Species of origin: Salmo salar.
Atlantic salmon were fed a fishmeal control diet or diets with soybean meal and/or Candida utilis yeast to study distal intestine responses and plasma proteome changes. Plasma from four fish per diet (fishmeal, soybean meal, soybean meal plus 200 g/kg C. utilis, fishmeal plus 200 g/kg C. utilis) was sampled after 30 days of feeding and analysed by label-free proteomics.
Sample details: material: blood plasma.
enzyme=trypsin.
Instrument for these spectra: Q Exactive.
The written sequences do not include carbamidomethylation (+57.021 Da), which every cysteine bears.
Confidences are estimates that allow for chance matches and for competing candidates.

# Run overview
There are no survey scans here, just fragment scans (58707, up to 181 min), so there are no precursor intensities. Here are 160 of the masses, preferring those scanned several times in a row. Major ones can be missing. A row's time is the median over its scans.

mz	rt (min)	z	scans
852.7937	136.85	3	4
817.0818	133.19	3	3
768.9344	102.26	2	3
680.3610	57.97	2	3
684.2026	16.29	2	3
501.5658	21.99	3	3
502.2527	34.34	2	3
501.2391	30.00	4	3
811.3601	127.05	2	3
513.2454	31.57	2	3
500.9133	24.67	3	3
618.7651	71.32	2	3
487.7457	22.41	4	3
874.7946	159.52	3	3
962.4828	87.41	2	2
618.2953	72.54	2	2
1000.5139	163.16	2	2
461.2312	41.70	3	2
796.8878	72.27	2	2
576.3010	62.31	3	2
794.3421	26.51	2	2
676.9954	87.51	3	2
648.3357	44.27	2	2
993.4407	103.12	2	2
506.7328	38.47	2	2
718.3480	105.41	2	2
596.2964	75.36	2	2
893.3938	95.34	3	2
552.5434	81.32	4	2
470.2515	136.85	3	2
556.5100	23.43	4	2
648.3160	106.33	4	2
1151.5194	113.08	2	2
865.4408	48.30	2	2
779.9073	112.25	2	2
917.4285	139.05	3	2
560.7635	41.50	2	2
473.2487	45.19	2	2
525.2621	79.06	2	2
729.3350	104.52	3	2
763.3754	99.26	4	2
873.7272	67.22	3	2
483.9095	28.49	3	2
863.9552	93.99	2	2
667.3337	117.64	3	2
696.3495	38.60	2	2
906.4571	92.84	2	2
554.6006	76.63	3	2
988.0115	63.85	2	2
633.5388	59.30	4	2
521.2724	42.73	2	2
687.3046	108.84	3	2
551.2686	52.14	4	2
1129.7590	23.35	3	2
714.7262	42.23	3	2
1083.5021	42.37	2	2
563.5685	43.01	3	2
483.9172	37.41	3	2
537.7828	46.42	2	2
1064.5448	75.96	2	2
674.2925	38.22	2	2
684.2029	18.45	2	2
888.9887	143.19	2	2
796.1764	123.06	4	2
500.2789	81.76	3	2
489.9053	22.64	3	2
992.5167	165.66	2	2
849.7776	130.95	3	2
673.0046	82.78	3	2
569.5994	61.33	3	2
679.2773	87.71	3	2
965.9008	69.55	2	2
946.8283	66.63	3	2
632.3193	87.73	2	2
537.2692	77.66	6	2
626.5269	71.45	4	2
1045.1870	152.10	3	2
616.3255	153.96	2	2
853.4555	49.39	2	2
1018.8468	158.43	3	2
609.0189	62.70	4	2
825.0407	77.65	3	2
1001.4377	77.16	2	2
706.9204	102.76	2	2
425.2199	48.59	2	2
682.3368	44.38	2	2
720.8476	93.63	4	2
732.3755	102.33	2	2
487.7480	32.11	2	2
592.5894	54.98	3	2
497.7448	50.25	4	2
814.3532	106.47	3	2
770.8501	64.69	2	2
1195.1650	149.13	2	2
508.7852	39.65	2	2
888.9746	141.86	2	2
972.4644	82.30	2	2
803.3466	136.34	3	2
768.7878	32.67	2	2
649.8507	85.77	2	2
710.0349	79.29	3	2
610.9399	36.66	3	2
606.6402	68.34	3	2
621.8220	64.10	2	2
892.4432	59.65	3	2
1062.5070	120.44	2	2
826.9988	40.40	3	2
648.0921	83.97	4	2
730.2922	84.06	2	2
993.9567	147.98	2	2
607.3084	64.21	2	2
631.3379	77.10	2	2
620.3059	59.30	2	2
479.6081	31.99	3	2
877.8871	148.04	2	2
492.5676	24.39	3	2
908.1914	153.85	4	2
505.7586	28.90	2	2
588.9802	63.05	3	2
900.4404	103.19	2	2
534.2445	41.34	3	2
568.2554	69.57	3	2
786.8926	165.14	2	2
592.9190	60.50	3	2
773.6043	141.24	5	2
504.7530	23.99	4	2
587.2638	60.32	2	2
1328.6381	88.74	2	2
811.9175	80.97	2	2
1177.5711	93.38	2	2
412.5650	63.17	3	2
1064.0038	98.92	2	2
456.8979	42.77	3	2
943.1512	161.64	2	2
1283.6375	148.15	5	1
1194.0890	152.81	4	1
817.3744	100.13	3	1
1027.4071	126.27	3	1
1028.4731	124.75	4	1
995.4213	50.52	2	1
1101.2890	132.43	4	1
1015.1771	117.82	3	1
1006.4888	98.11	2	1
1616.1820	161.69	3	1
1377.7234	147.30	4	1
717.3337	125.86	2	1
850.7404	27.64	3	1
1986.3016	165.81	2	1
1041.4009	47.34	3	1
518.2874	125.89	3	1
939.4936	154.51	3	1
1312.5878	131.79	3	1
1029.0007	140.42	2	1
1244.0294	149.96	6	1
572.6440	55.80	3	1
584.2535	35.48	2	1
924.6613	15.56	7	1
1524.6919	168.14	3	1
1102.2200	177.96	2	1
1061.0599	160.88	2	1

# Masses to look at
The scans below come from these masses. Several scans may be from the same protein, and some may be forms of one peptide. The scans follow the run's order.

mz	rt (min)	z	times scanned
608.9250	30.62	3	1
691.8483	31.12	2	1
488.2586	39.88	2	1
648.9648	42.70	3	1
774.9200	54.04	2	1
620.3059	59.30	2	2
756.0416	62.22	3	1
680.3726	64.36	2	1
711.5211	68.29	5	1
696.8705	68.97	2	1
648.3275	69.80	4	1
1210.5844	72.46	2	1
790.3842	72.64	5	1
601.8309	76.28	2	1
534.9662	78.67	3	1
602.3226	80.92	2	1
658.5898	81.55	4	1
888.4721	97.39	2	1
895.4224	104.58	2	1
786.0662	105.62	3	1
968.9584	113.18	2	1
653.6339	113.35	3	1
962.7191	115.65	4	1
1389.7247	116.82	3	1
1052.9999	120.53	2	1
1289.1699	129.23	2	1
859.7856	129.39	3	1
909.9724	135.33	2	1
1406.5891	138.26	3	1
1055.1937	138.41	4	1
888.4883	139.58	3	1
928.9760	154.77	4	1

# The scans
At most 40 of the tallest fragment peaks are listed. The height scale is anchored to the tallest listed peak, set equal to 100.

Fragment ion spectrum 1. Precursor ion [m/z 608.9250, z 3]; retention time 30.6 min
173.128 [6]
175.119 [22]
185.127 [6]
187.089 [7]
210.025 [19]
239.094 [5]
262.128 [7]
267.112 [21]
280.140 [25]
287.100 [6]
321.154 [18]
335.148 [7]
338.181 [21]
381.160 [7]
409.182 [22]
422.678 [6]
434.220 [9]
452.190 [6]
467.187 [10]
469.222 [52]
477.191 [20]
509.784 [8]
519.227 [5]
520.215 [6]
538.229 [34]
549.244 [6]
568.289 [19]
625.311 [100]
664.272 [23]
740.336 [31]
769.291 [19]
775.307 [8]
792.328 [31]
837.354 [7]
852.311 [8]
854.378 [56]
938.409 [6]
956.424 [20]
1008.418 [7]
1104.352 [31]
Peak assignments: 625.311 y5, 854.378 y7, 469.222 y3, 538.229 b5, 740.336 y6, 280.140 b3, 175.119 y1, 409.182 b4, 338.181 y2, 477.191 b9-H2O++, 568.289 y4, 769.291 b7, 321.154 y2-NH3, 467.187 int(AHEE), 837.354 y7-NH3, 262.128 b3-H2O, 452.190 y3-NH3, 938.409 y8-NH3, 287.100 int(NDG), 520.215 b5-H2O
Potential peptides:
* AAHEEACTTNDGVMYR (very strong)
Protein: Fibronectin (LOC100380696, A0ABM3D8R4)

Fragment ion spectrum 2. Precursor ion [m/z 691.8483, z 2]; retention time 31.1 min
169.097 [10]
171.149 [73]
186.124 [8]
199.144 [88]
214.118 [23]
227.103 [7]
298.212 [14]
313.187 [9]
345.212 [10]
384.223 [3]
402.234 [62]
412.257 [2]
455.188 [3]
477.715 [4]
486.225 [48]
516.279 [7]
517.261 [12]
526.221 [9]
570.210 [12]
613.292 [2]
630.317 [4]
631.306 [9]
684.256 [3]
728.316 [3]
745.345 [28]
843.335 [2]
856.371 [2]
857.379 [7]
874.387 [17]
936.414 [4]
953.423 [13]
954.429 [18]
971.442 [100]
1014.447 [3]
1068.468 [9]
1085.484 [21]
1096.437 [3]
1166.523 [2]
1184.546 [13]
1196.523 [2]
Peak assignments: 971.442 y9, 199.144 b2, 171.149 a2, 402.234 y4, 486.225 y9++, 745.345 y7, 214.118 int(VN), 1085.484 y10, 874.387 y8, 298.212 b3, 953.423 y9-H2O, 1184.546 y11, 517.261 y5, 570.210 int(PENNN[Deamidated]), 345.212 y3, 313.187 int(VVN), 631.306 y6, 186.124 int(VN-CO), 227.103 int(PE), 477.715 y9-NH3++, 728.316 y7-NH3, 455.188 int(NPEN), 384.223 y4-H2O, 856.371 y8-H2O, 613.292 y6-H2O, 412.257 b4
Potential peptides:
* VVVNPENNN[Deamidated]GPTK (strong)
* VVVNPEN[Deamidated]NNGPTK (very weak)
Same sequence; the site is what is uncertain.
Protein: Fibronectin (LOC100380696, A0ABM3D8R4)

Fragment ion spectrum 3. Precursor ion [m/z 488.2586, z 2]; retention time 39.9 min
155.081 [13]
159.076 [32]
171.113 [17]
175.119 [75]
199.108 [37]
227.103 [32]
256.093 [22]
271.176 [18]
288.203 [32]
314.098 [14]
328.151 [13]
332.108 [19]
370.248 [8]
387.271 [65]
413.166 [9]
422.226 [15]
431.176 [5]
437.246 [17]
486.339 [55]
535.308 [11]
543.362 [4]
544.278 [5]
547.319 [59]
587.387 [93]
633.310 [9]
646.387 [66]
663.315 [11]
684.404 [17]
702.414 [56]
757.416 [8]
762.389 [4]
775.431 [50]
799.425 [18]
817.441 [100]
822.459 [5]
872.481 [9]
Peak assignments: 817.441 y7, 587.387 y5, 175.119 y1, 387.271 y3, 702.414 y6, 486.339 y4, 159.076 b2, 288.203 y2, 256.093 b3-H2O, 332.108 int(TDD), 799.425 y7-H2O, 271.176 y2-NH3, 684.404 y6-H2O, 314.098 int(TDD-H2O), 370.248 y3-NH3, 431.176 int(DDTV)
Potential peptides:
* GTDDTVVLR (very strong)
Protein: a variant or close relative of Fibronectin (LOC100380696, A0ABM3D8R4)
Likely also present: TPEVSTALR (2+, m/z 487.27): 199.108 b2, 328.151 b3, 547.319 y5, 646.387 y6, 775.431 y7, 872.481 y8

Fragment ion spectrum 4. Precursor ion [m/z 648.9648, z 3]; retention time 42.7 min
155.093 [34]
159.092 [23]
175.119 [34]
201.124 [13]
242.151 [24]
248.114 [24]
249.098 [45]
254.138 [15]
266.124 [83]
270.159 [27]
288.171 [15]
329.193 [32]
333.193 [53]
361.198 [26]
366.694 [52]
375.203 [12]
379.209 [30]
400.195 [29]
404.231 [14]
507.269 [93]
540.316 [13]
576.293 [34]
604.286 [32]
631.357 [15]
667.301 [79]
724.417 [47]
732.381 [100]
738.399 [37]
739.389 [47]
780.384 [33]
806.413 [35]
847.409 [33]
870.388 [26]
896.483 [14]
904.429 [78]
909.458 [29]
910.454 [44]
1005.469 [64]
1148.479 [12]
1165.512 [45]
Peak assignments: 732.381 y6, 507.269 b4, 266.124 b2, 667.301 b5, 904.429 y8, 1005.469 y9, 333.193 y2, 366.694 y6++, 249.098 b2-NH3, 1165.512 y10, 780.384 b6, 847.409 y7, 379.209 b3, 400.195 int(GRGE), 361.198 b3-H2O, 248.114 b2-H2O, 242.151 int(QL), 159.092 immonium W, 254.138 b4++, 1148.479 y10-NH3
Potential peptides:
* HQLQCLCTGN[Deamidated]GRGEWK (very strong)
Protein: Fibronectin (LOC100380696, A0ABM3D8R4)

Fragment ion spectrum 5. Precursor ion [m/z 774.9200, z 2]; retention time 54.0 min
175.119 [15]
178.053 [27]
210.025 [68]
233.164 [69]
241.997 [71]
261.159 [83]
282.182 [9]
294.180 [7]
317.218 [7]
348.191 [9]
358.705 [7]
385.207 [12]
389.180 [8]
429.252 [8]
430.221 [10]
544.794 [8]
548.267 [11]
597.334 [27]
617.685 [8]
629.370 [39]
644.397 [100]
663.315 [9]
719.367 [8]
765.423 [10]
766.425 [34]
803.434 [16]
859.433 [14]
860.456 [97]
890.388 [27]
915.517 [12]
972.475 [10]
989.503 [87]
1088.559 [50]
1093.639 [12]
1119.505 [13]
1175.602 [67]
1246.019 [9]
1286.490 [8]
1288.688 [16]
Peak assignments: 860.456 y8, 989.503 y9, 261.159 b2, 233.164 a2, 1175.602 y11, 1088.559 y10, 629.370 y5, 803.434 y7, 1288.688 y12, 175.119 y1, 972.475 y9-NH3, 348.191 int(FLS), 544.794 y10++
Potential peptides:
* LFLSVEGSSPTQKR (very strong)
Protein: Fibronectin (LOC100380696, A0ABM3D8R4)

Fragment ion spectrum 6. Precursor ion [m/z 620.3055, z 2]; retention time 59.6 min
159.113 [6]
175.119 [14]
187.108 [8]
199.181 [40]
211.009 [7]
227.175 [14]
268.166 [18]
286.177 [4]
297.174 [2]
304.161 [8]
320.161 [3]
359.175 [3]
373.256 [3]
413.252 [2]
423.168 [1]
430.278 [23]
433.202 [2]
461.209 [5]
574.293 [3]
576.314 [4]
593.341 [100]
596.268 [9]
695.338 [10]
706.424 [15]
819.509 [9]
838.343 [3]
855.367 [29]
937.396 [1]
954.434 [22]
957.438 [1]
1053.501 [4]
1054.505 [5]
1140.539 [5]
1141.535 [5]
Peak assignments: 855.367 y6, 954.434 y7, 268.166 b3-H2O, 175.119 y1, 695.338 y5, 596.268 y4, 304.161 y2, 187.108 b2, 159.113 a2, 1141.535 y9 M+1, 1054.505 y8 M+1, 1140.539 y9, 1053.501 y8, 286.177 b3, 359.175 int(VVC), 838.343 y6-NH3, 433.202 y3, 423.168 int(CVY)
Potential peptides:
* VSVVCVYEER (very strong)
Protein: Fibronectin (LOC100380696, A0ABM3D8R4)

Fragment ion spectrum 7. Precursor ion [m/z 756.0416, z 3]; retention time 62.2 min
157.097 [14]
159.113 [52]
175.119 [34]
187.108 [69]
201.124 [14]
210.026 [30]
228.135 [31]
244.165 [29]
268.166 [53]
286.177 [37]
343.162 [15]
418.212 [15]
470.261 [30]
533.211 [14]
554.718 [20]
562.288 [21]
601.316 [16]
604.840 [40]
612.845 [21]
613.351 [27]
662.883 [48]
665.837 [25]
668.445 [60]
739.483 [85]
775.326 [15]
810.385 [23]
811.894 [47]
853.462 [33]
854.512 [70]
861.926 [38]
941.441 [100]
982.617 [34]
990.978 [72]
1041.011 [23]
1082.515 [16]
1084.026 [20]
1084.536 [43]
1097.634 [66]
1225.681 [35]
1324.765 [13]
Compared with scan 6, the neutral mass is about 1026.51 Da heavier. Recurring here: that scan's b2, b3 and y1.
Peak assignments: 941.441 y16++, 990.978 y17++, 187.108 b2, 268.166 b3-H2O, 159.113 a2, 811.894 y14++, 1084.536 y19++ M+1, 286.177 b3, 175.119 y1, 665.837 y12++, 1084.026 y19++, 601.316 y11++
Potential peptides:
* VSVVCVYEERESAPVTGTQR (strong)
Protein: Fibronectin (LOC100380696, A0ABM3D8R4)
Likely also present: SVVQDKDAPLAVLR (2+, m/z 755.93): 668.445 y6, 739.483 y7, 854.512 y8, 1097.634 y10, 1324.765 y12

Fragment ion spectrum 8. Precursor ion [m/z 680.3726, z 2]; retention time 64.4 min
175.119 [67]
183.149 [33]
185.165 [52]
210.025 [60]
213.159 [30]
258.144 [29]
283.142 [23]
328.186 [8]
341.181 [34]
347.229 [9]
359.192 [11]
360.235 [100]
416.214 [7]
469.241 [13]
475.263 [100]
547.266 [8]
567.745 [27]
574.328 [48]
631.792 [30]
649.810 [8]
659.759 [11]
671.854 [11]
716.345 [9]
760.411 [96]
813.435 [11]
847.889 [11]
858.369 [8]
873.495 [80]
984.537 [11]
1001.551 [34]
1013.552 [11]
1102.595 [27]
Peak assignments: 475.263 y4, 360.235 y3, 760.411 y6, 873.495 y7, 175.119 y1, 574.328 y5, 341.181 b4-H2O, 1001.551 y8, 258.144 b3, 1102.595 y9, 469.241 b5-H2O, 359.192 b4, 984.537 y8-NH3, 671.854 parent-NH3++
Potential peptides:
* SGLTQLWVN[Deamidated]GKR (very strong)
Protein: Pentraxin family member (LOC100136583, P79905)

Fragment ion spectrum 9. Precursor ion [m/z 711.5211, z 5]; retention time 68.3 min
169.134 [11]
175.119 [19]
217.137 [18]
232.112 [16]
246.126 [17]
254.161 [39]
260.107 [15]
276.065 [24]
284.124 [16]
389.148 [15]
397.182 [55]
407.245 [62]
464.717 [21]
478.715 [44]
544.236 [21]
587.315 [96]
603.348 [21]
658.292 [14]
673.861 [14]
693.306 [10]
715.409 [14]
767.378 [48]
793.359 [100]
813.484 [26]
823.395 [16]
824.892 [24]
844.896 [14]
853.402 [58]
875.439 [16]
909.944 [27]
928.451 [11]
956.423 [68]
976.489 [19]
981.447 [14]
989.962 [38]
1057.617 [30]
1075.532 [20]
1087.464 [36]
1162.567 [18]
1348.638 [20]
Peak assignments: 793.359 b7, 587.315 y5, 956.423 b8, 853.402 y15++, 397.182 b7++, 767.378 y13++, 478.715 b8++, 254.161 b2, 989.962 y17++, 1087.464 b9, 909.944 y16++, 276.065 int(DC), 824.892 y14++, 544.236 b9++, 1348.638 y11, 175.119 y1, 976.489 y8, 1162.567 y9, 232.112 int(CV-CO), 875.439 y7, 389.148 int(LDC), 260.107 int(CV), 715.409 y6, 844.896 y15-NH3++, 981.447 y17-NH3++, 658.292 b11++
Potential peptides:
* RPHETGDYMLDCVCLGN[Deamidated]GKGEWTCKPVSER picked at isotope +1 (strong)
Protein: Fibronectin (LOC100380696, A0ABM3D8R4)

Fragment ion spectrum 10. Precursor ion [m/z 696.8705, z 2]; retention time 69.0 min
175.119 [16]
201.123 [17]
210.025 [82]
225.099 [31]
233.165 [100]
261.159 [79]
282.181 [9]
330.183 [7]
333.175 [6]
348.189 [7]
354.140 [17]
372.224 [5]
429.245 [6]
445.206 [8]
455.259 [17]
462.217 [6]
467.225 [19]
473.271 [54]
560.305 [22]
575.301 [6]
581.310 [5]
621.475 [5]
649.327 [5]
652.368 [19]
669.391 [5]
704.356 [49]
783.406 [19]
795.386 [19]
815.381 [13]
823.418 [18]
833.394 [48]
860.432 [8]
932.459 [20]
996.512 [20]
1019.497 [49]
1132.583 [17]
Relative to scan 5, this peptide measures about 156.10 Da lighter. Shared peaks include that scan's b2. Moved by the same mass: scan 5's y5 to 473.271 (y4 here), y8 to 704.356 (y7 here), y9 to 833.394 (y8 here), y10 to 932.459 (y9 here), y11 to 1019.497 (y10 here).
Peak assignments: 233.165 a2, 261.159 b2, 473.271 y4, 704.356 y7, 1019.497 y10, 833.394 y8, 560.305 y5, 932.459 y9, 1132.583 y11, 455.259 y4-H2O, 201.123 int(LS), 815.381 y8-H2O, 330.183 int(FLS-H2O), 348.189 int(FLS)
Potential peptides:
* LFLSVEGSSPTQK (very strong)
Protein: Fibronectin (LOC100380696, A0ABM3D8R4)

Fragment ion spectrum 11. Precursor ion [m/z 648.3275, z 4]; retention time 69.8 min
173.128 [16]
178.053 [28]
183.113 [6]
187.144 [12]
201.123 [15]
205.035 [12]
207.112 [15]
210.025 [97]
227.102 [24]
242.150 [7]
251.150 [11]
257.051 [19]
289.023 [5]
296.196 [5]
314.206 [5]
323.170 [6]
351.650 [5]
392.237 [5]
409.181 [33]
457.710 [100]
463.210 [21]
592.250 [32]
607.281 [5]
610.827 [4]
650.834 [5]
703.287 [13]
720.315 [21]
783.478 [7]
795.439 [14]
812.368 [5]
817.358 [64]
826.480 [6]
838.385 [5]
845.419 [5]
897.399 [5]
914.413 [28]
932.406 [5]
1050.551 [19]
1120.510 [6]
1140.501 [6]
Peak assignments: 457.710 y8++, 817.358 y7, 409.181 y7++, 592.250 y5, 914.413 y8, 227.102 int(PE), 463.210 y4, 720.315 y6, 1050.551 b9, 173.128 a2, 201.123 b2, 703.287 y6-NH3, 251.150 int(LH), 242.150 int(IQ), 183.113 b2-H2O, 1140.501 y10, 323.170 int(PPQ), 897.399 y8-NH3, 296.196 b3-H2O, 314.206 b3, 351.650 y6-H2O++
Potential peptides:
* VTIQTELHQPSTLPEPPQEGACR picked at isotope +2 (strong)
Protein: a variant or close relative of Fibronectin (LOC100380696, A0ABM3D8R4)

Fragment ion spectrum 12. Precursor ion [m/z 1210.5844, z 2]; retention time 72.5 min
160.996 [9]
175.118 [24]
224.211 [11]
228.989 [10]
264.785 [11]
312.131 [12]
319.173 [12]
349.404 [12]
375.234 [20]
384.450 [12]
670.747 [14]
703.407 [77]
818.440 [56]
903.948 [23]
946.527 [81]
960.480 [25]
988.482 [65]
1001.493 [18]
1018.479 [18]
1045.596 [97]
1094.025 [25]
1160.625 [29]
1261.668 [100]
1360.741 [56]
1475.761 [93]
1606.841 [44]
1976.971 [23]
Peak assignments: 1261.668 y11, 1045.596 y9, 1475.761 y13, 946.527 y8, 703.407 y6, 988.482 y18++, 1360.741 y12, 818.440 y7, 1160.625 y10, 1094.025 y20-NH3++, 175.118 y1, 375.234 y3
Potential peptides:
* TDVEGPTNMDVTDVKDNTITVR (very strong)
Protein: Fibronectin (LOC100380696, A0ABM3D8R4)

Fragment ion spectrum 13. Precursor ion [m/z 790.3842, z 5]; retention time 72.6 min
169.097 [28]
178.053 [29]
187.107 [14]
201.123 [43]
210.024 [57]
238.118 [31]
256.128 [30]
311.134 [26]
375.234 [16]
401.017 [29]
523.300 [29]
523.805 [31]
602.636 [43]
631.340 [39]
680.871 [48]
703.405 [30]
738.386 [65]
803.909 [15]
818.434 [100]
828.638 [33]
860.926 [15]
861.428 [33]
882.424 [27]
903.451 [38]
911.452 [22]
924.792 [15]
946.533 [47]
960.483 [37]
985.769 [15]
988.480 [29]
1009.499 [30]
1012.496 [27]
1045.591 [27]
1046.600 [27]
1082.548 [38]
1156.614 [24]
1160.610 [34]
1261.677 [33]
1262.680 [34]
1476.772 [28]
Peak assignments: 818.434 y7, 738.386 y13++, 680.871 y12++, 946.533 y8, 201.123 int(VT), 631.340 y11++, 1262.680 y11 M+1, 1160.610 y10, 1261.677 y11, 861.428 y15++ M+1, 238.118 int(SPA-H2O), 523.805 y9++ M+1, 256.128 int(SPA), 703.405 y6, 523.300 y9++, 988.480 y18++, 169.097 int(PA), 1046.600 y9 M+1, 1045.591 y9, 911.452 y16++, 375.234 y3, 803.909 y14++, 860.926 y15++, 924.792 y25+++, 187.107 int(VS)
Potential peptides:
* GDSPASSTPIYVSHKTDVEGPTNMDVTDVKDNTITVR picked at isotope +1 (strong)
Protein: Fibronectin (LOC100380696, A0ABM3D8R4)

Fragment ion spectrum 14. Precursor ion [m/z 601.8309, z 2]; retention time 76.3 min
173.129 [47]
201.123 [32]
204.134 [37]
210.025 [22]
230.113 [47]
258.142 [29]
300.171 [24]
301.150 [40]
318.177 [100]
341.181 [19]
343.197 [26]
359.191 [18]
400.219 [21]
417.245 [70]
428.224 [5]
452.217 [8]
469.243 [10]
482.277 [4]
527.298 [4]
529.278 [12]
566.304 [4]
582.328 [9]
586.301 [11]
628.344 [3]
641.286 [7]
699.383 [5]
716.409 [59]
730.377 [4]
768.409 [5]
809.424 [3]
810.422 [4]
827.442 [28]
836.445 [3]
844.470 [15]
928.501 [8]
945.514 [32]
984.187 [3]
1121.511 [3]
Against scan 8, the neutral mass is about 157.08 Da lighter. Recurring here: that scan's b3 and b4. Shifted by that mass: that scan's y4 to 318.177 (y3 here), y5 to 417.245 (y4 here), y7 to 716.409 (y6 here), y8 to 844.470 (y7 here), y9 to 945.514 (y8 here).
Peak assignments: 318.177 y3, 417.245 y4, 716.409 y6, 230.113 int(TQ), 301.150 y3-NH3, 204.134 y2, 945.514 y8, 258.142 b3, 827.442 y7-NH3, 343.197 int(LTQ), 300.171 int(LW), 400.219 y4-NH3, 341.181 b4-H2O, 359.191 b4, 844.470 y7, 529.278 int(TQLW), 586.301 y5-NH3, 469.243 b5-H2O, 582.328 b6-H2O, 768.409 b7-H2O, 699.383 y6-NH3, 527.298 int(QLWV)
Potential peptides:
* SGLTQLWVNGK (very strong)
Protein: Pentraxin family member (LOC100136583, P79905)

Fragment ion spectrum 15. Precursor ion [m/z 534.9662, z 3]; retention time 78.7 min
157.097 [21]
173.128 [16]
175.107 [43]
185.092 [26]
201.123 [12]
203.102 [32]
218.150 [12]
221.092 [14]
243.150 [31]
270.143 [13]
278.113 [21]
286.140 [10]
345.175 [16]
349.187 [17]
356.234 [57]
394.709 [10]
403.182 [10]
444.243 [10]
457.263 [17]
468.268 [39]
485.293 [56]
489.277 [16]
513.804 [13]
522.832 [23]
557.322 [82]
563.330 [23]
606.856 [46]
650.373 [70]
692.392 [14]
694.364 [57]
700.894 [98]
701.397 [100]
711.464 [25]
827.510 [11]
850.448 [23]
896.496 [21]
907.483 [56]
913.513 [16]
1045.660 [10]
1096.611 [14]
Peak assignments: 701.397 y13++ M+1, 700.894 y13++, 557.322 y10++, 650.373 y12++, 356.234 y6++, 485.293 y4, 606.856 y11++, 175.107 a2, 468.268 y4-NH3, 203.102 b2, 243.150 y4++, 185.092 b2-H2O, 711.464 y6, 896.496 y8-NH3, 457.263 y8++, 173.128 int(SI-CO), 913.513 y8, 1096.611 y10-NH3, 513.804 y9++, 201.123 int(SI), 286.140 b3-H2O, 403.182 int(SISD)
Potential peptides:
* TTTSVSISDLLPGRR (very strong)
Protein: Fibronectin (LOC100380696, A0ABM3D8R4)

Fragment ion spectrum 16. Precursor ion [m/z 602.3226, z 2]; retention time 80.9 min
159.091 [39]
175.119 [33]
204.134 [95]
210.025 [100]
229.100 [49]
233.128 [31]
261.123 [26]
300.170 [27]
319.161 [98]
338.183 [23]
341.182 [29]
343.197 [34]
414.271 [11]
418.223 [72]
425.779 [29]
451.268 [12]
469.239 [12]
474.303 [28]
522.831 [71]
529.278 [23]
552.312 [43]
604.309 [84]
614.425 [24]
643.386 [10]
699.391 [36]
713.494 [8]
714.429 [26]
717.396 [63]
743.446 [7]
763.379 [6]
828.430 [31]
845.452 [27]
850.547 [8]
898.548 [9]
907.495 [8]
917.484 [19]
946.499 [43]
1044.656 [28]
Against scan 14, this peptide measures about 0.98 Da heavier. The peaks in common include that scan's y2. Shifted by that mass: scan 14's y3 to 319.161, y6 to 717.396, y7 to 845.452, y8 to 946.499.
Peak assignments: 319.161 y3, 204.134 y2, 604.309 y5, 717.396 y6, 946.499 y8, 159.091 immonium W, 343.197 int(LTQ), 828.430 y7-NH3, 341.182 b4-H2O, 845.452 y7, 300.170 int(LW), 529.278 int(TQLW), 469.239 b5-H2O
Potential peptides:
* SGLTQLWVN[Deamidated]GK (very strong)
Protein: Pentraxin family member (LOC100136583, P79905)

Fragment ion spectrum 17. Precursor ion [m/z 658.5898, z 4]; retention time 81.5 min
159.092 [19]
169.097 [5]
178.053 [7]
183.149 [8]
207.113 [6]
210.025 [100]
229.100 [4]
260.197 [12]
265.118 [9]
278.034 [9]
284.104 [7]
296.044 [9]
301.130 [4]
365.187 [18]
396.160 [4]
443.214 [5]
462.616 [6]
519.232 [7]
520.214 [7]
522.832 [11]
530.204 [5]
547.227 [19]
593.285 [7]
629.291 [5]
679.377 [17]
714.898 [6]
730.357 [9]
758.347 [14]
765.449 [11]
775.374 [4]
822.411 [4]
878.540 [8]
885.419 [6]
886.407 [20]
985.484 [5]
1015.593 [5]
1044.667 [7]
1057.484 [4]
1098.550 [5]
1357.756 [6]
Peak assignments: 886.407 b8-NH3, 547.227 b5-H2O, 159.092 immonium W, 679.377 y12++, 758.347 b7-NH3, 260.197 y2, 765.449 y6, 878.540 y7, 1357.756 y12, 885.419 b8-H2O, 714.898 y13++, 443.214 b8-H2O++, 629.291 b11-NH3++, 1015.593 y8, 775.374 b7
Potential peptides:
* QPDSHPIQWNAPASSHITQYILK (strong)
Protein: Fibronectin (LOC100380696, A0ABM3D8R4)

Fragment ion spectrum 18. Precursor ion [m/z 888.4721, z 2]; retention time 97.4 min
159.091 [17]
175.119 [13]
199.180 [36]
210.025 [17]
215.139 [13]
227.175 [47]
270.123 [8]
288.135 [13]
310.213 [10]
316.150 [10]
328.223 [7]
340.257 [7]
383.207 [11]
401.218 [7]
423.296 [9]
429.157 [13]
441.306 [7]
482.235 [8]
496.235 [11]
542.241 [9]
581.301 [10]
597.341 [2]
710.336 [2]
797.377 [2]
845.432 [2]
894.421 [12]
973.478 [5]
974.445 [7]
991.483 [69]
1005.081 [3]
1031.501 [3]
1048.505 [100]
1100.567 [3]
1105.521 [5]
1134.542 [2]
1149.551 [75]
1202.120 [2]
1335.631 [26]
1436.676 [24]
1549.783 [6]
Peak assignments: 1048.505 y10, 1149.551 y11, 991.483 y9, 227.175 b2, 199.180 a2, 1335.631 y12, 1436.676 y13, 159.091 immonium W, 288.135 int(TW), 215.139 int(IT), 175.119 y1, 894.421 y8, 383.207 int(ITW-H2O), 581.301 y5, 310.213 int(IIT-H2O), 316.150 int(SEV), 423.296 b4-H2O, 270.123 int(TW-H2O), 482.235 y4, 340.257 b3, 328.223 int(IIT), 401.218 int(ITW), 441.306 b4, 973.478 y9-H2O, 797.377 y7
Potential peptides:
* IIITWTGPPSEVSGYR (very strong)
Protein: Fibronectin (LOC100380696, A0ABM3D8R4)

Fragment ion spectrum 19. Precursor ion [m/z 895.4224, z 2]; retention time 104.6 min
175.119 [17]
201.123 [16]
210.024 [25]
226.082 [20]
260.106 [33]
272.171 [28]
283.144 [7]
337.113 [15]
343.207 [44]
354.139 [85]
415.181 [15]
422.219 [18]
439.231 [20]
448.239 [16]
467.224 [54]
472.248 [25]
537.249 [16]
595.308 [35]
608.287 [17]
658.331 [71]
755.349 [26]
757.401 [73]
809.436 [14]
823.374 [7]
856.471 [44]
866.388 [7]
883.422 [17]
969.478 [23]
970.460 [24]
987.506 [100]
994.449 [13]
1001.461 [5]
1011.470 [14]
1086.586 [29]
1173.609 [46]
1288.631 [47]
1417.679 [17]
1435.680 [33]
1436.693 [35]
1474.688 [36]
Peak assignments: 987.506 y8, 757.401 y6, 658.331 y5, 1288.631 y11, 1173.609 y10, 856.471 y7, 343.207 y3, 1474.688 y13, 1086.586 y9, 272.171 y2, 472.248 y4, 1417.679 y12, 175.119 y1, 415.181 int(DIGE)
Potential peptides:
* SDIGEDSVMVVWEAPR (very strong)
Protein: Fibronectin (LOC100380696, A0ABM3D8R4)

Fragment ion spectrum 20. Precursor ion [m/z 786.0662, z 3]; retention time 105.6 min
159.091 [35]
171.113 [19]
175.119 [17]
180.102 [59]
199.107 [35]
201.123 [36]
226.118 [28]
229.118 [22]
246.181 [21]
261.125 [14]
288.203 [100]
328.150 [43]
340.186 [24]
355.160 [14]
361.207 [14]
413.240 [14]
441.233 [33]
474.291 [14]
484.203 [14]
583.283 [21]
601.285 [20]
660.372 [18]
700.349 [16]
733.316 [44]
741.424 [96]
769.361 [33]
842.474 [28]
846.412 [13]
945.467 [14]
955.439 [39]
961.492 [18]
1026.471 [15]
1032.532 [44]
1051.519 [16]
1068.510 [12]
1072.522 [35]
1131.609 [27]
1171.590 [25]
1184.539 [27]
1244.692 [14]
Peak assignments: 288.203 y2, 741.424 y7, 955.439 b10-H2O, 201.123 a2, 1072.522 y10, 199.107 int(TP), 842.474 y8, 1171.590 y11, 229.118 b2, 601.285 b6, 171.113 int(VA), 175.119 y1, 700.349 b7, 484.203 b5-H2O, 1068.510 b11-H2O
Potential peptides:
* VEGDTVVADSLVVDDTPAAVDIR (strong)
Protein: Uncharacterized protein isoform X1 (LOC106589948, A0A1S3Q909)

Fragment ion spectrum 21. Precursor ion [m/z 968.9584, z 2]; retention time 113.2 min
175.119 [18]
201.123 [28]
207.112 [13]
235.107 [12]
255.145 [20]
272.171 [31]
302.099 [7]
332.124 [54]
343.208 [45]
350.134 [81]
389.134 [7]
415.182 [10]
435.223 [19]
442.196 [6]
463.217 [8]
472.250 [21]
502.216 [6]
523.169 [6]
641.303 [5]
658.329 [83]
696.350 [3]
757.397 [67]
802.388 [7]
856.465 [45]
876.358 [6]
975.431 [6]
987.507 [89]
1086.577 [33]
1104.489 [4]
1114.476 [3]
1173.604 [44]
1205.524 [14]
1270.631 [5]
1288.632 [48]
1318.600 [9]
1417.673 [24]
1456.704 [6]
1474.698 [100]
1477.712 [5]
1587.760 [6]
Relative to scan 19, this peptide measures about 147.07 Da heavier. Recurring here: scan 19's y6, y7, y8, y9, y10, y11, y12 and y13.
Peak assignments: 1474.698 y13, 987.507 y8, 658.329 y5, 350.134 b3, 757.397 y6, 332.124 b3-H2O, 1288.632 y11, 343.208 y3, 856.465 y7, 1173.604 y10, 1086.577 y9, 272.171 y2, 1417.673 y12, 472.250 y4, 255.145 y2-NH3, 435.223 a4, 175.119 y1, 207.112 a2, 235.107 b2, 415.182 int(DIGE), 463.217 b4, 302.099 int(GED), 1270.631 y11-H2O, 641.303 y5-NH3
Potential peptides:
* FSDIGEDSVMVVWEAPR (very strong)
Protein: Fibronectin (LOC100380696, A0ABM3D8R4)

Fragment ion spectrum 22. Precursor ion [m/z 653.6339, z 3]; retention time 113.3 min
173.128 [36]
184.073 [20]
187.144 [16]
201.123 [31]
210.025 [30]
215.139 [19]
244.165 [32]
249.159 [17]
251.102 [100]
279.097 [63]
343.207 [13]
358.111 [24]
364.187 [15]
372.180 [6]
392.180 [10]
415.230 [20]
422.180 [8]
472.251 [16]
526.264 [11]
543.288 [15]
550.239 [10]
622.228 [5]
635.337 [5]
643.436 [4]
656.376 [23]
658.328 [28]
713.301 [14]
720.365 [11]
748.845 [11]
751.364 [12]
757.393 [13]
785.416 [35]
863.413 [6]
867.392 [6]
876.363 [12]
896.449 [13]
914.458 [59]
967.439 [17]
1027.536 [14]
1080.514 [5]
Peak assignments: 658.328 y5, 472.251 y4, 757.393 y6, 343.207 y3, 748.845 y13++
Potential peptides:
* FSDIGEDSVMVVWEAPR plus a sodium ion in place of a proton (+21.982 Da), site not determined (weak)
Protein: Fibronectin (LOC100380696, A0ABM3D8R4), if the peptide is right

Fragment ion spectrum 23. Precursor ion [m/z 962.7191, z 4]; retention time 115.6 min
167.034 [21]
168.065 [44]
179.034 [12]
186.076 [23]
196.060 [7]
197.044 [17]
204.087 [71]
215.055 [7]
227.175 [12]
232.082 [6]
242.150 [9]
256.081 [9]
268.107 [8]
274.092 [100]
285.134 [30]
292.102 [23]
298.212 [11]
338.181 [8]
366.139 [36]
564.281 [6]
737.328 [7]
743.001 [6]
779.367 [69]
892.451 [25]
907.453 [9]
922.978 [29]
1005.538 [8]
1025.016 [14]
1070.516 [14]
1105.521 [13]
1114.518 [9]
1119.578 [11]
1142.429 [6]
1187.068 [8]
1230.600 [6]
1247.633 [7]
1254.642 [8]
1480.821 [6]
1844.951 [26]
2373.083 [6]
Peak assignments: 779.367 y6, 285.134 b2, 892.451 y7, 1119.578 y9, 338.181 y2, 1005.538 y8, 1247.633 y10, 743.001 b21+++, 1230.600 y10-NH3, 1142.429 b10
Potential peptides:
* FHPDSNDDDVKELNVGGATNTFLLQNLLPNTEYR picked at isotope +1 (strong)
Protein: a variant or close relative of Fibronectin (LOC100380696, A0ABM3D8R4)

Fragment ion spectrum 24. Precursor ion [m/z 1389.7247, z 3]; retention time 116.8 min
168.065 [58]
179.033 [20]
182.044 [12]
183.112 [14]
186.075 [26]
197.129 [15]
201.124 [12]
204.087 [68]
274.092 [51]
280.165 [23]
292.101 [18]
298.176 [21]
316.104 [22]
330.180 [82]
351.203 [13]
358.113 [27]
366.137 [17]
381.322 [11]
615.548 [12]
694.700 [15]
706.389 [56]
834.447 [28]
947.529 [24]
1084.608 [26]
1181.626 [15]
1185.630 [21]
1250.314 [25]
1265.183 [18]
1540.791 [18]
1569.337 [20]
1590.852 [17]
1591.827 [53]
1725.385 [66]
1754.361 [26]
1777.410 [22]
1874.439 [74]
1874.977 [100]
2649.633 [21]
Peak assignments: 330.180 b3-H2O, 1725.385 y31++, 706.389 y6, 834.447 y7, 947.529 y8, 280.165 int(PVT-H2O), 298.176 int(PVT), 1185.630 y10, 1590.852 y28++, 183.112 b2-H2O, 201.124 b2
Potential peptides:
* VTFAPVTPGDTPQRPLQLPMTANAYAEITHLQPGTLYR picked at isotope +2 (weak)
Protein: Fibronectin (LOC100380696, A0ABM3D8R4), if the peptide is right

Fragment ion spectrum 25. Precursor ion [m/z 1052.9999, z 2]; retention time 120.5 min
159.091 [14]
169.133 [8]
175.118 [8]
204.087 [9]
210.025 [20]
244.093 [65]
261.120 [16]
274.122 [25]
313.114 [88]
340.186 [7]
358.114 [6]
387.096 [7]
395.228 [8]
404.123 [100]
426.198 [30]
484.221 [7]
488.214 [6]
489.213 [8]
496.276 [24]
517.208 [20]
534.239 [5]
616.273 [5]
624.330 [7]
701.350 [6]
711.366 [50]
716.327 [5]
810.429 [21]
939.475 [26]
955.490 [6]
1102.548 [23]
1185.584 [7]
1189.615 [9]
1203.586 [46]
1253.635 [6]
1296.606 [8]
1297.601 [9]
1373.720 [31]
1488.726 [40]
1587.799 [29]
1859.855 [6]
Peak assignments: 404.123 b3, 244.093 b2, 711.366 y6, 1203.586 y10, 1488.726 y13, 1587.799 y14, 939.475 y8, 274.122 int(CI), 496.276 y4, 1102.548 y9, 810.429 y7, 517.208 b4, 395.228 y3, 489.213 a4, 624.330 y5, 1185.584 y10-H2O, 387.096 b3-NH3, 488.214 int(CIVD), 616.273 b5
Potential peptides:
* DQCIVDGLTYEVSQTFTK picked at isotope +1 (strong)
Protein: Fibronectin (LOC100380696, A0ABM3D8R4)

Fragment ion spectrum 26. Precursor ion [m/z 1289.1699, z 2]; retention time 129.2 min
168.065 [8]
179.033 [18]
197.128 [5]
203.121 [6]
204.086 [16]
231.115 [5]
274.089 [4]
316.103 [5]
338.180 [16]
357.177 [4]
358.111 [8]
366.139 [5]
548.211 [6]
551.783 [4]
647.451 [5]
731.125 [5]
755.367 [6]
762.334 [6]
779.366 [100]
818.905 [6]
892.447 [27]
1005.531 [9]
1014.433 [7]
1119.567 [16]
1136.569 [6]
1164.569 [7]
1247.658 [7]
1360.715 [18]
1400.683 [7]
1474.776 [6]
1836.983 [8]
Peak assignments: 779.366 y6, 892.447 y7, 1360.715 y11, 1119.567 y9, 338.180 y2, 1005.531 y8, 762.334 y6-NH3, 357.177 b3
Potential peptides:
* ELNVGGATNTFLLQNLLPNTEYR (strong)
Protein: Fibronectin (LOC100380696, A0ABM3D8R4)

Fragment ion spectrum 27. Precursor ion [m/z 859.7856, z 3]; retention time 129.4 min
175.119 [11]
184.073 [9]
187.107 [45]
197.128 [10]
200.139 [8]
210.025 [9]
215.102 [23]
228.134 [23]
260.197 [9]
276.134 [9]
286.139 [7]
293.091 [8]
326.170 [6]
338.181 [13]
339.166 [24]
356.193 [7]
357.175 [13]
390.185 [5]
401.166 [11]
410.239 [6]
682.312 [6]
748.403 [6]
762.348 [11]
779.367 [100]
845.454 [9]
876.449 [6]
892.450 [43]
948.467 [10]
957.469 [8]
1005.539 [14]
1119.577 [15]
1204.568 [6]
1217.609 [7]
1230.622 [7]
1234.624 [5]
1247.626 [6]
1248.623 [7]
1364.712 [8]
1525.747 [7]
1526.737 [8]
The same neutral mass as scan 26, in a different charge state and at about the same time. Recurring here: that scan's b3, y2, y6, y7, y8 and y9.
Peak assignments: 779.367 y6, 892.450 y7, 339.166 b3-H2O, 228.134 int(LN), 1119.577 y9, 1005.539 y8, 357.175 b3, 338.181 y2, 175.119 y1, 762.348 y6-NH3, 200.139 int(LN-CO), 957.469 b10, 1230.622 y10-NH3, 356.193 int(LQN), 1217.609 b12, 1248.623 y10 M+1, 682.312 y5, 1247.626 y10, 390.185 y6++
Potential peptides:
* ELNVGGATNTFLLQNLLPNTEYR (very strong)
Protein: Fibronectin (LOC100380696, A0ABM3D8R4)

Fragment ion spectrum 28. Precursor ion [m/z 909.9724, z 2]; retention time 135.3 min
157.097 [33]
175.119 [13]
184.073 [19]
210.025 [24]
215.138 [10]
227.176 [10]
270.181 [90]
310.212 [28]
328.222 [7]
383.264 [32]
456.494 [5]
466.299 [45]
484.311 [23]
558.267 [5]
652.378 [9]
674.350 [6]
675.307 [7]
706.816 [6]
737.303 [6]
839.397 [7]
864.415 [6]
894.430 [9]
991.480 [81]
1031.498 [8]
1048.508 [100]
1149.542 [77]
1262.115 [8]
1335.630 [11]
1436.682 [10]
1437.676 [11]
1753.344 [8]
Against scan 18, the neutral mass is about 43.00 Da heavier. The peaks in common include that scan's y1, y8, y9, y10, y11, y12 and y13. Shifted by that mass: that scan's b2 to 270.181, b3 to 383.264, b4 to 484.311.
Peak assignments: 1048.508 y10, 270.181 b2, 991.480 y9, 1149.542 y11, 466.299 b4-H2O, 157.097 b1, 383.264 b3, 310.212 int(IIT-H2O), 484.311 b4, 175.119 y1, 1437.676 y13 M+1, 1335.630 y12, 227.176 int(II), 1436.682 y13, 215.138 int(IT), 652.378 b5-H2O, 894.430 y8, 328.222 int(IIT)
Potential peptides:
* [Carbamyl]-IIITWTGPPSEVSGYR (strong)
Protein: Fibronectin (LOC100380696, A0ABM3D8R4)

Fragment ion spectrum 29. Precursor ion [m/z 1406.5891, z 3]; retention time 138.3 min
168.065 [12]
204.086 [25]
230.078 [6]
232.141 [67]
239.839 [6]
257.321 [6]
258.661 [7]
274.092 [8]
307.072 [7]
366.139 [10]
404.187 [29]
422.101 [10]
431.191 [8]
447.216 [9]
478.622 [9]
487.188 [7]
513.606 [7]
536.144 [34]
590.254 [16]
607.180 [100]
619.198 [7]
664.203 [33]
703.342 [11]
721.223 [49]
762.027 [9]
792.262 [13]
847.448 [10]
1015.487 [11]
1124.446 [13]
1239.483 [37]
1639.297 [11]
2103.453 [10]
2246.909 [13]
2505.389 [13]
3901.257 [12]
Peak assignments: 607.180 b5-NH3, 232.141 y2, 721.223 b7-NH3, 1239.483 y11, 536.144 b4-NH3, 664.203 b6-NH3, 404.187 y4, 590.254 y6, 1124.446 y10, 792.262 b8-NH3, 703.342 y7, 230.078 int(DN)
Potential peptides:
* CYDNAGGASYVVGQTWEKPYQGWMMVDCTCLGEGN[Deamidated]GR (weak)
Protein: a variant or close relative of Fibronectin (LOC100380696, A0ABM3D8R4), if the peptide is right

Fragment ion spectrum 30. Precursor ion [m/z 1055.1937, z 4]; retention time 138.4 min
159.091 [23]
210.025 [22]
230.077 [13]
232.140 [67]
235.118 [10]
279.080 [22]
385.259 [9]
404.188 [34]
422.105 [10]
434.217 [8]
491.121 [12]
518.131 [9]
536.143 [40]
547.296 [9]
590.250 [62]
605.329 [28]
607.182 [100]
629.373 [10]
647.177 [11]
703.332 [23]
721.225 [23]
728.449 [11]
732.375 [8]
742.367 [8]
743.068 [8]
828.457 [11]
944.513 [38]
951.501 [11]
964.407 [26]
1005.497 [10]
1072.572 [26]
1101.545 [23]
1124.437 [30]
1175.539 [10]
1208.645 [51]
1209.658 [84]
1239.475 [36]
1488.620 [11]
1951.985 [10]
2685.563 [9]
Peak assignments: 607.182 b5-NH3, 232.140 y2, 590.250 y6, 536.143 b4-NH3, 1239.475 y11, 404.188 y4, 1124.437 y10, 964.407 y9, 703.332 y7, 159.091 immonium W, 721.225 b7-NH3, 230.077 int(DN)
Potential peptides:
* CYDNAGGASYVVGQTWEKPYQGWMMVDCTCLGEGN[Deamidated]GR (weak)
Protein: a variant or close relative of Fibronectin (LOC100380696, A0ABM3D8R4), if the peptide is right

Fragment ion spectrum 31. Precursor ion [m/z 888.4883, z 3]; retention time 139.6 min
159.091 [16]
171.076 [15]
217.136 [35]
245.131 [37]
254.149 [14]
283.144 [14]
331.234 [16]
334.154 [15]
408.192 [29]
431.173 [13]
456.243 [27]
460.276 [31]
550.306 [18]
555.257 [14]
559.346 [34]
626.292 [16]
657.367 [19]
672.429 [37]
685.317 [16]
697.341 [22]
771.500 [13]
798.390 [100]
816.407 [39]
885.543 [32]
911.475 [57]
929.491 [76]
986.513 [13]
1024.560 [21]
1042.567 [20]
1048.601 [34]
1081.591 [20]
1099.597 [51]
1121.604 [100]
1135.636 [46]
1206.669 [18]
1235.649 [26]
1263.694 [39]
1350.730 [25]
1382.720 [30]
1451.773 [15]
Peak assignments: 798.390 b9-H2O, 929.491 b10, 911.475 b10-H2O, 1099.597 b12, 1135.636 y10, 816.407 b9, 1263.694 y12, 672.429 y6, 1048.601 y9, 559.346 y5, 885.543 y8, 460.276 y4, 456.243 b5, 1350.730 y13, 1024.560 b11-H2O, 1081.591 b12-H2O, 1042.567 b11, 1206.669 y11, 331.234 y3, 1451.773 y14, 771.500 y7
Potential peptides:
* LPGTSTSATLIGLTSGASYNVIVEALK (very strong)
Protein: Fibronectin (LOC100380696, A0ABM3D8R4)
Likely also present: MLYFWISDEVFNPLITAAHQDR (3+, m/z 889.44): 245.131 b2, 408.192 b3, 697.341 y6, 1121.604 y10, 1235.649 y11, 1382.720 y12

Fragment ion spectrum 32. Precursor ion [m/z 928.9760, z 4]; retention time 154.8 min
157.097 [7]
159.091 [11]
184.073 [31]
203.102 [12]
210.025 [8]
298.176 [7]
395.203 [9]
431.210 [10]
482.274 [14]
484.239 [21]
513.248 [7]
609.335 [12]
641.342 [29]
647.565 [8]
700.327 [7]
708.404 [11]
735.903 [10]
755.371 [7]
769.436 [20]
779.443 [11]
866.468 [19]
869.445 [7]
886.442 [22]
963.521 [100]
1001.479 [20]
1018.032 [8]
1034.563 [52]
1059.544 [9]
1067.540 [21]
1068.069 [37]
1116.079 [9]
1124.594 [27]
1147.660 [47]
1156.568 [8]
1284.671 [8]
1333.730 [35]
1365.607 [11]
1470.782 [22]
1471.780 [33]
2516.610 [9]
Peak assignments: 963.521 y9, 1034.563 y10, 1147.660 y11, 1333.730 y12, 1471.780 y13 M+1, 886.442 b9, 1470.782 y13, 484.239 int(PTGLD), 1067.540 y19++, 1001.479 b10, 866.468 y8, 482.274 y9++, 609.335 y5, 203.102 b2, 779.443 y7, 159.091 immonium W, 708.404 y6, 735.903 y13++, 431.210 b4, 395.203 y3, 755.371 b8-H2O, 298.176 b3-H2O
Potential peptides:
* TTLDSPTGLDFSEVLTNSFTIHWLAPSAVITGYR picked at isotope +3 (moderate)
* TTLDSPTGLDFSEVLTN[Deamidated]SFTIHWLAPSAVITGYR picked at isotope +2 (very weak)
Deamidation and a 13C precursor both add about 1 Da.
Protein: Fibronectin (LOC100380696, A0ABM3D8R4)

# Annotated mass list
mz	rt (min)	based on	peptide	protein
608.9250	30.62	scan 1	AAHEEACTTNDGVMYR	Fibronectin (A0ABM3D8R4)
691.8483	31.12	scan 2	VVVNPENNN[Deamidated]GPTK (site uncertain)	Fibronectin (A0ABM3D8R4)
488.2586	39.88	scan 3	GTDDTVVLR	a variant or close relative of Fibronectin (A0ABM3D8R4)
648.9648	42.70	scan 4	HQLQCLCTGN[Deamidated]GRGEWK	Fibronectin (A0ABM3D8R4)
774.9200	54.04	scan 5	LFLSVEGSSPTQKR	Fibronectin (A0ABM3D8R4)
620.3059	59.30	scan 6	VSVVCVYEER	Fibronectin (A0ABM3D8R4)
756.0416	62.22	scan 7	VSVVCVYEERESAPVTGTQR	Fibronectin (A0ABM3D8R4)
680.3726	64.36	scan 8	SGLTQLWVN[Deamidated]GKR	Pentraxin family member (P79905)
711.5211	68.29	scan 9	RPHETGDYMLDCVCLGN[Deamidated]GKGEWTCKPVSER picked at isotope +1	Fibronectin (A0ABM3D8R4)
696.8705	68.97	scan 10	LFLSVEGSSPTQK	Fibronectin (A0ABM3D8R4)
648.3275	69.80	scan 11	VTIQTELHQPSTLPEPPQEGACR picked at isotope +2	a variant or close relative of Fibronectin (A0ABM3D8R4)
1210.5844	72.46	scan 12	TDVEGPTNMDVTDVKDNTITVR	Fibronectin (A0ABM3D8R4)
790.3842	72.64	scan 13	GDSPASSTPIYVSHKTDVEGPTNMDVTDVKDNTITVR picked at isotope +1	Fibronectin (A0ABM3D8R4)
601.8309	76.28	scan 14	SGLTQLWVNGK	Pentraxin family member (P79905)
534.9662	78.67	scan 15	TTTSVSISDLLPGRR	Fibronectin (A0ABM3D8R4)
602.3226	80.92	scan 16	SGLTQLWVN[Deamidated]GK	Pentraxin family member (P79905)
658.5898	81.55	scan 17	QPDSHPIQWNAPASSHITQYILK	Fibronectin (A0ABM3D8R4)
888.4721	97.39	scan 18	IIITWTGPPSEVSGYR	Fibronectin (A0ABM3D8R4)
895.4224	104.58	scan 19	SDIGEDSVMVVWEAPR	Fibronectin (A0ABM3D8R4)
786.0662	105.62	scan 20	VEGDTVVADSLVVDDTPAAVDIR	Uncharacterized protein isoform X1 (A0A1S3Q909)
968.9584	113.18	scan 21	FSDIGEDSVMVVWEAPR	Fibronectin (A0ABM3D8R4)
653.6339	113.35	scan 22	FSDIGEDSVMVVWEAPR plus a sodium ion in place of a proton (+21.982 Da), site not determined (only a guess)	Fibronectin (A0ABM3D8R4), if the peptide is right
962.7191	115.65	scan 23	FHPDSNDDDVKELNVGGATNTFLLQNLLPNTEYR picked at isotope +1	a variant or close relative of Fibronectin (A0ABM3D8R4)
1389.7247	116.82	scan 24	VTFAPVTPGDTPQRPLQLPMTANAYAEITHLQPGTLYR picked at isotope +2 (uncertain)	Fibronectin (A0ABM3D8R4), if the peptide is right
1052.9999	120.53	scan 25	DQCIVDGLTYEVSQTFTK picked at isotope +1	Fibronectin (A0ABM3D8R4)
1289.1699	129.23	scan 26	ELNVGGATNTFLLQNLLPNTEYR	Fibronectin (A0ABM3D8R4)
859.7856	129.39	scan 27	ELNVGGATNTFLLQNLLPNTEYR	Fibronectin (A0ABM3D8R4)
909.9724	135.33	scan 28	[Carbamyl]-IIITWTGPPSEVSGYR	Fibronectin (A0ABM3D8R4)
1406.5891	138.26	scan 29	CYDNAGGASYVVGQTWEKPYQGWMMVDCTCLGEGN[Deamidated]GR (uncertain)	a variant or close relative of Fibronectin (A0ABM3D8R4), if the peptide is right
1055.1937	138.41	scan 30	CYDNAGGASYVVGQTWEKPYQGWMMVDCTCLGEGN[Deamidated]GR (uncertain)	a variant or close relative of Fibronectin (A0ABM3D8R4), if the peptide is right
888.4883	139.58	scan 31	LPGTSTSATLIGLTSGASYNVIVEALK	Fibronectin (A0ABM3D8R4)
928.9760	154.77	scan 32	TTLDSPTGLDFSEVLTNSFTIHWLAPSAVITGYR picked at isotope +3 (uncertain)	Fibronectin (A0ABM3D8R4)

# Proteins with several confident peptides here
- Scans 1, 2, 3, 4, 5, 6, 7, 9, 10, 11, 12, 13, 15, 17, 18, 19, 21, 23, 25, 26, 27, 28, 31 and 32: 22 peptides of Fibronectin (LOC100380696, A0ABM3D8R4) or of its close relatives. Scans 22, 24, 29 and 30 may belong here too.
- Scans 8, 14 and 16: 2 peptides of Pentraxin family member (LOC100136583, P79905). These scans cover residues 127-138 of its 236 residues.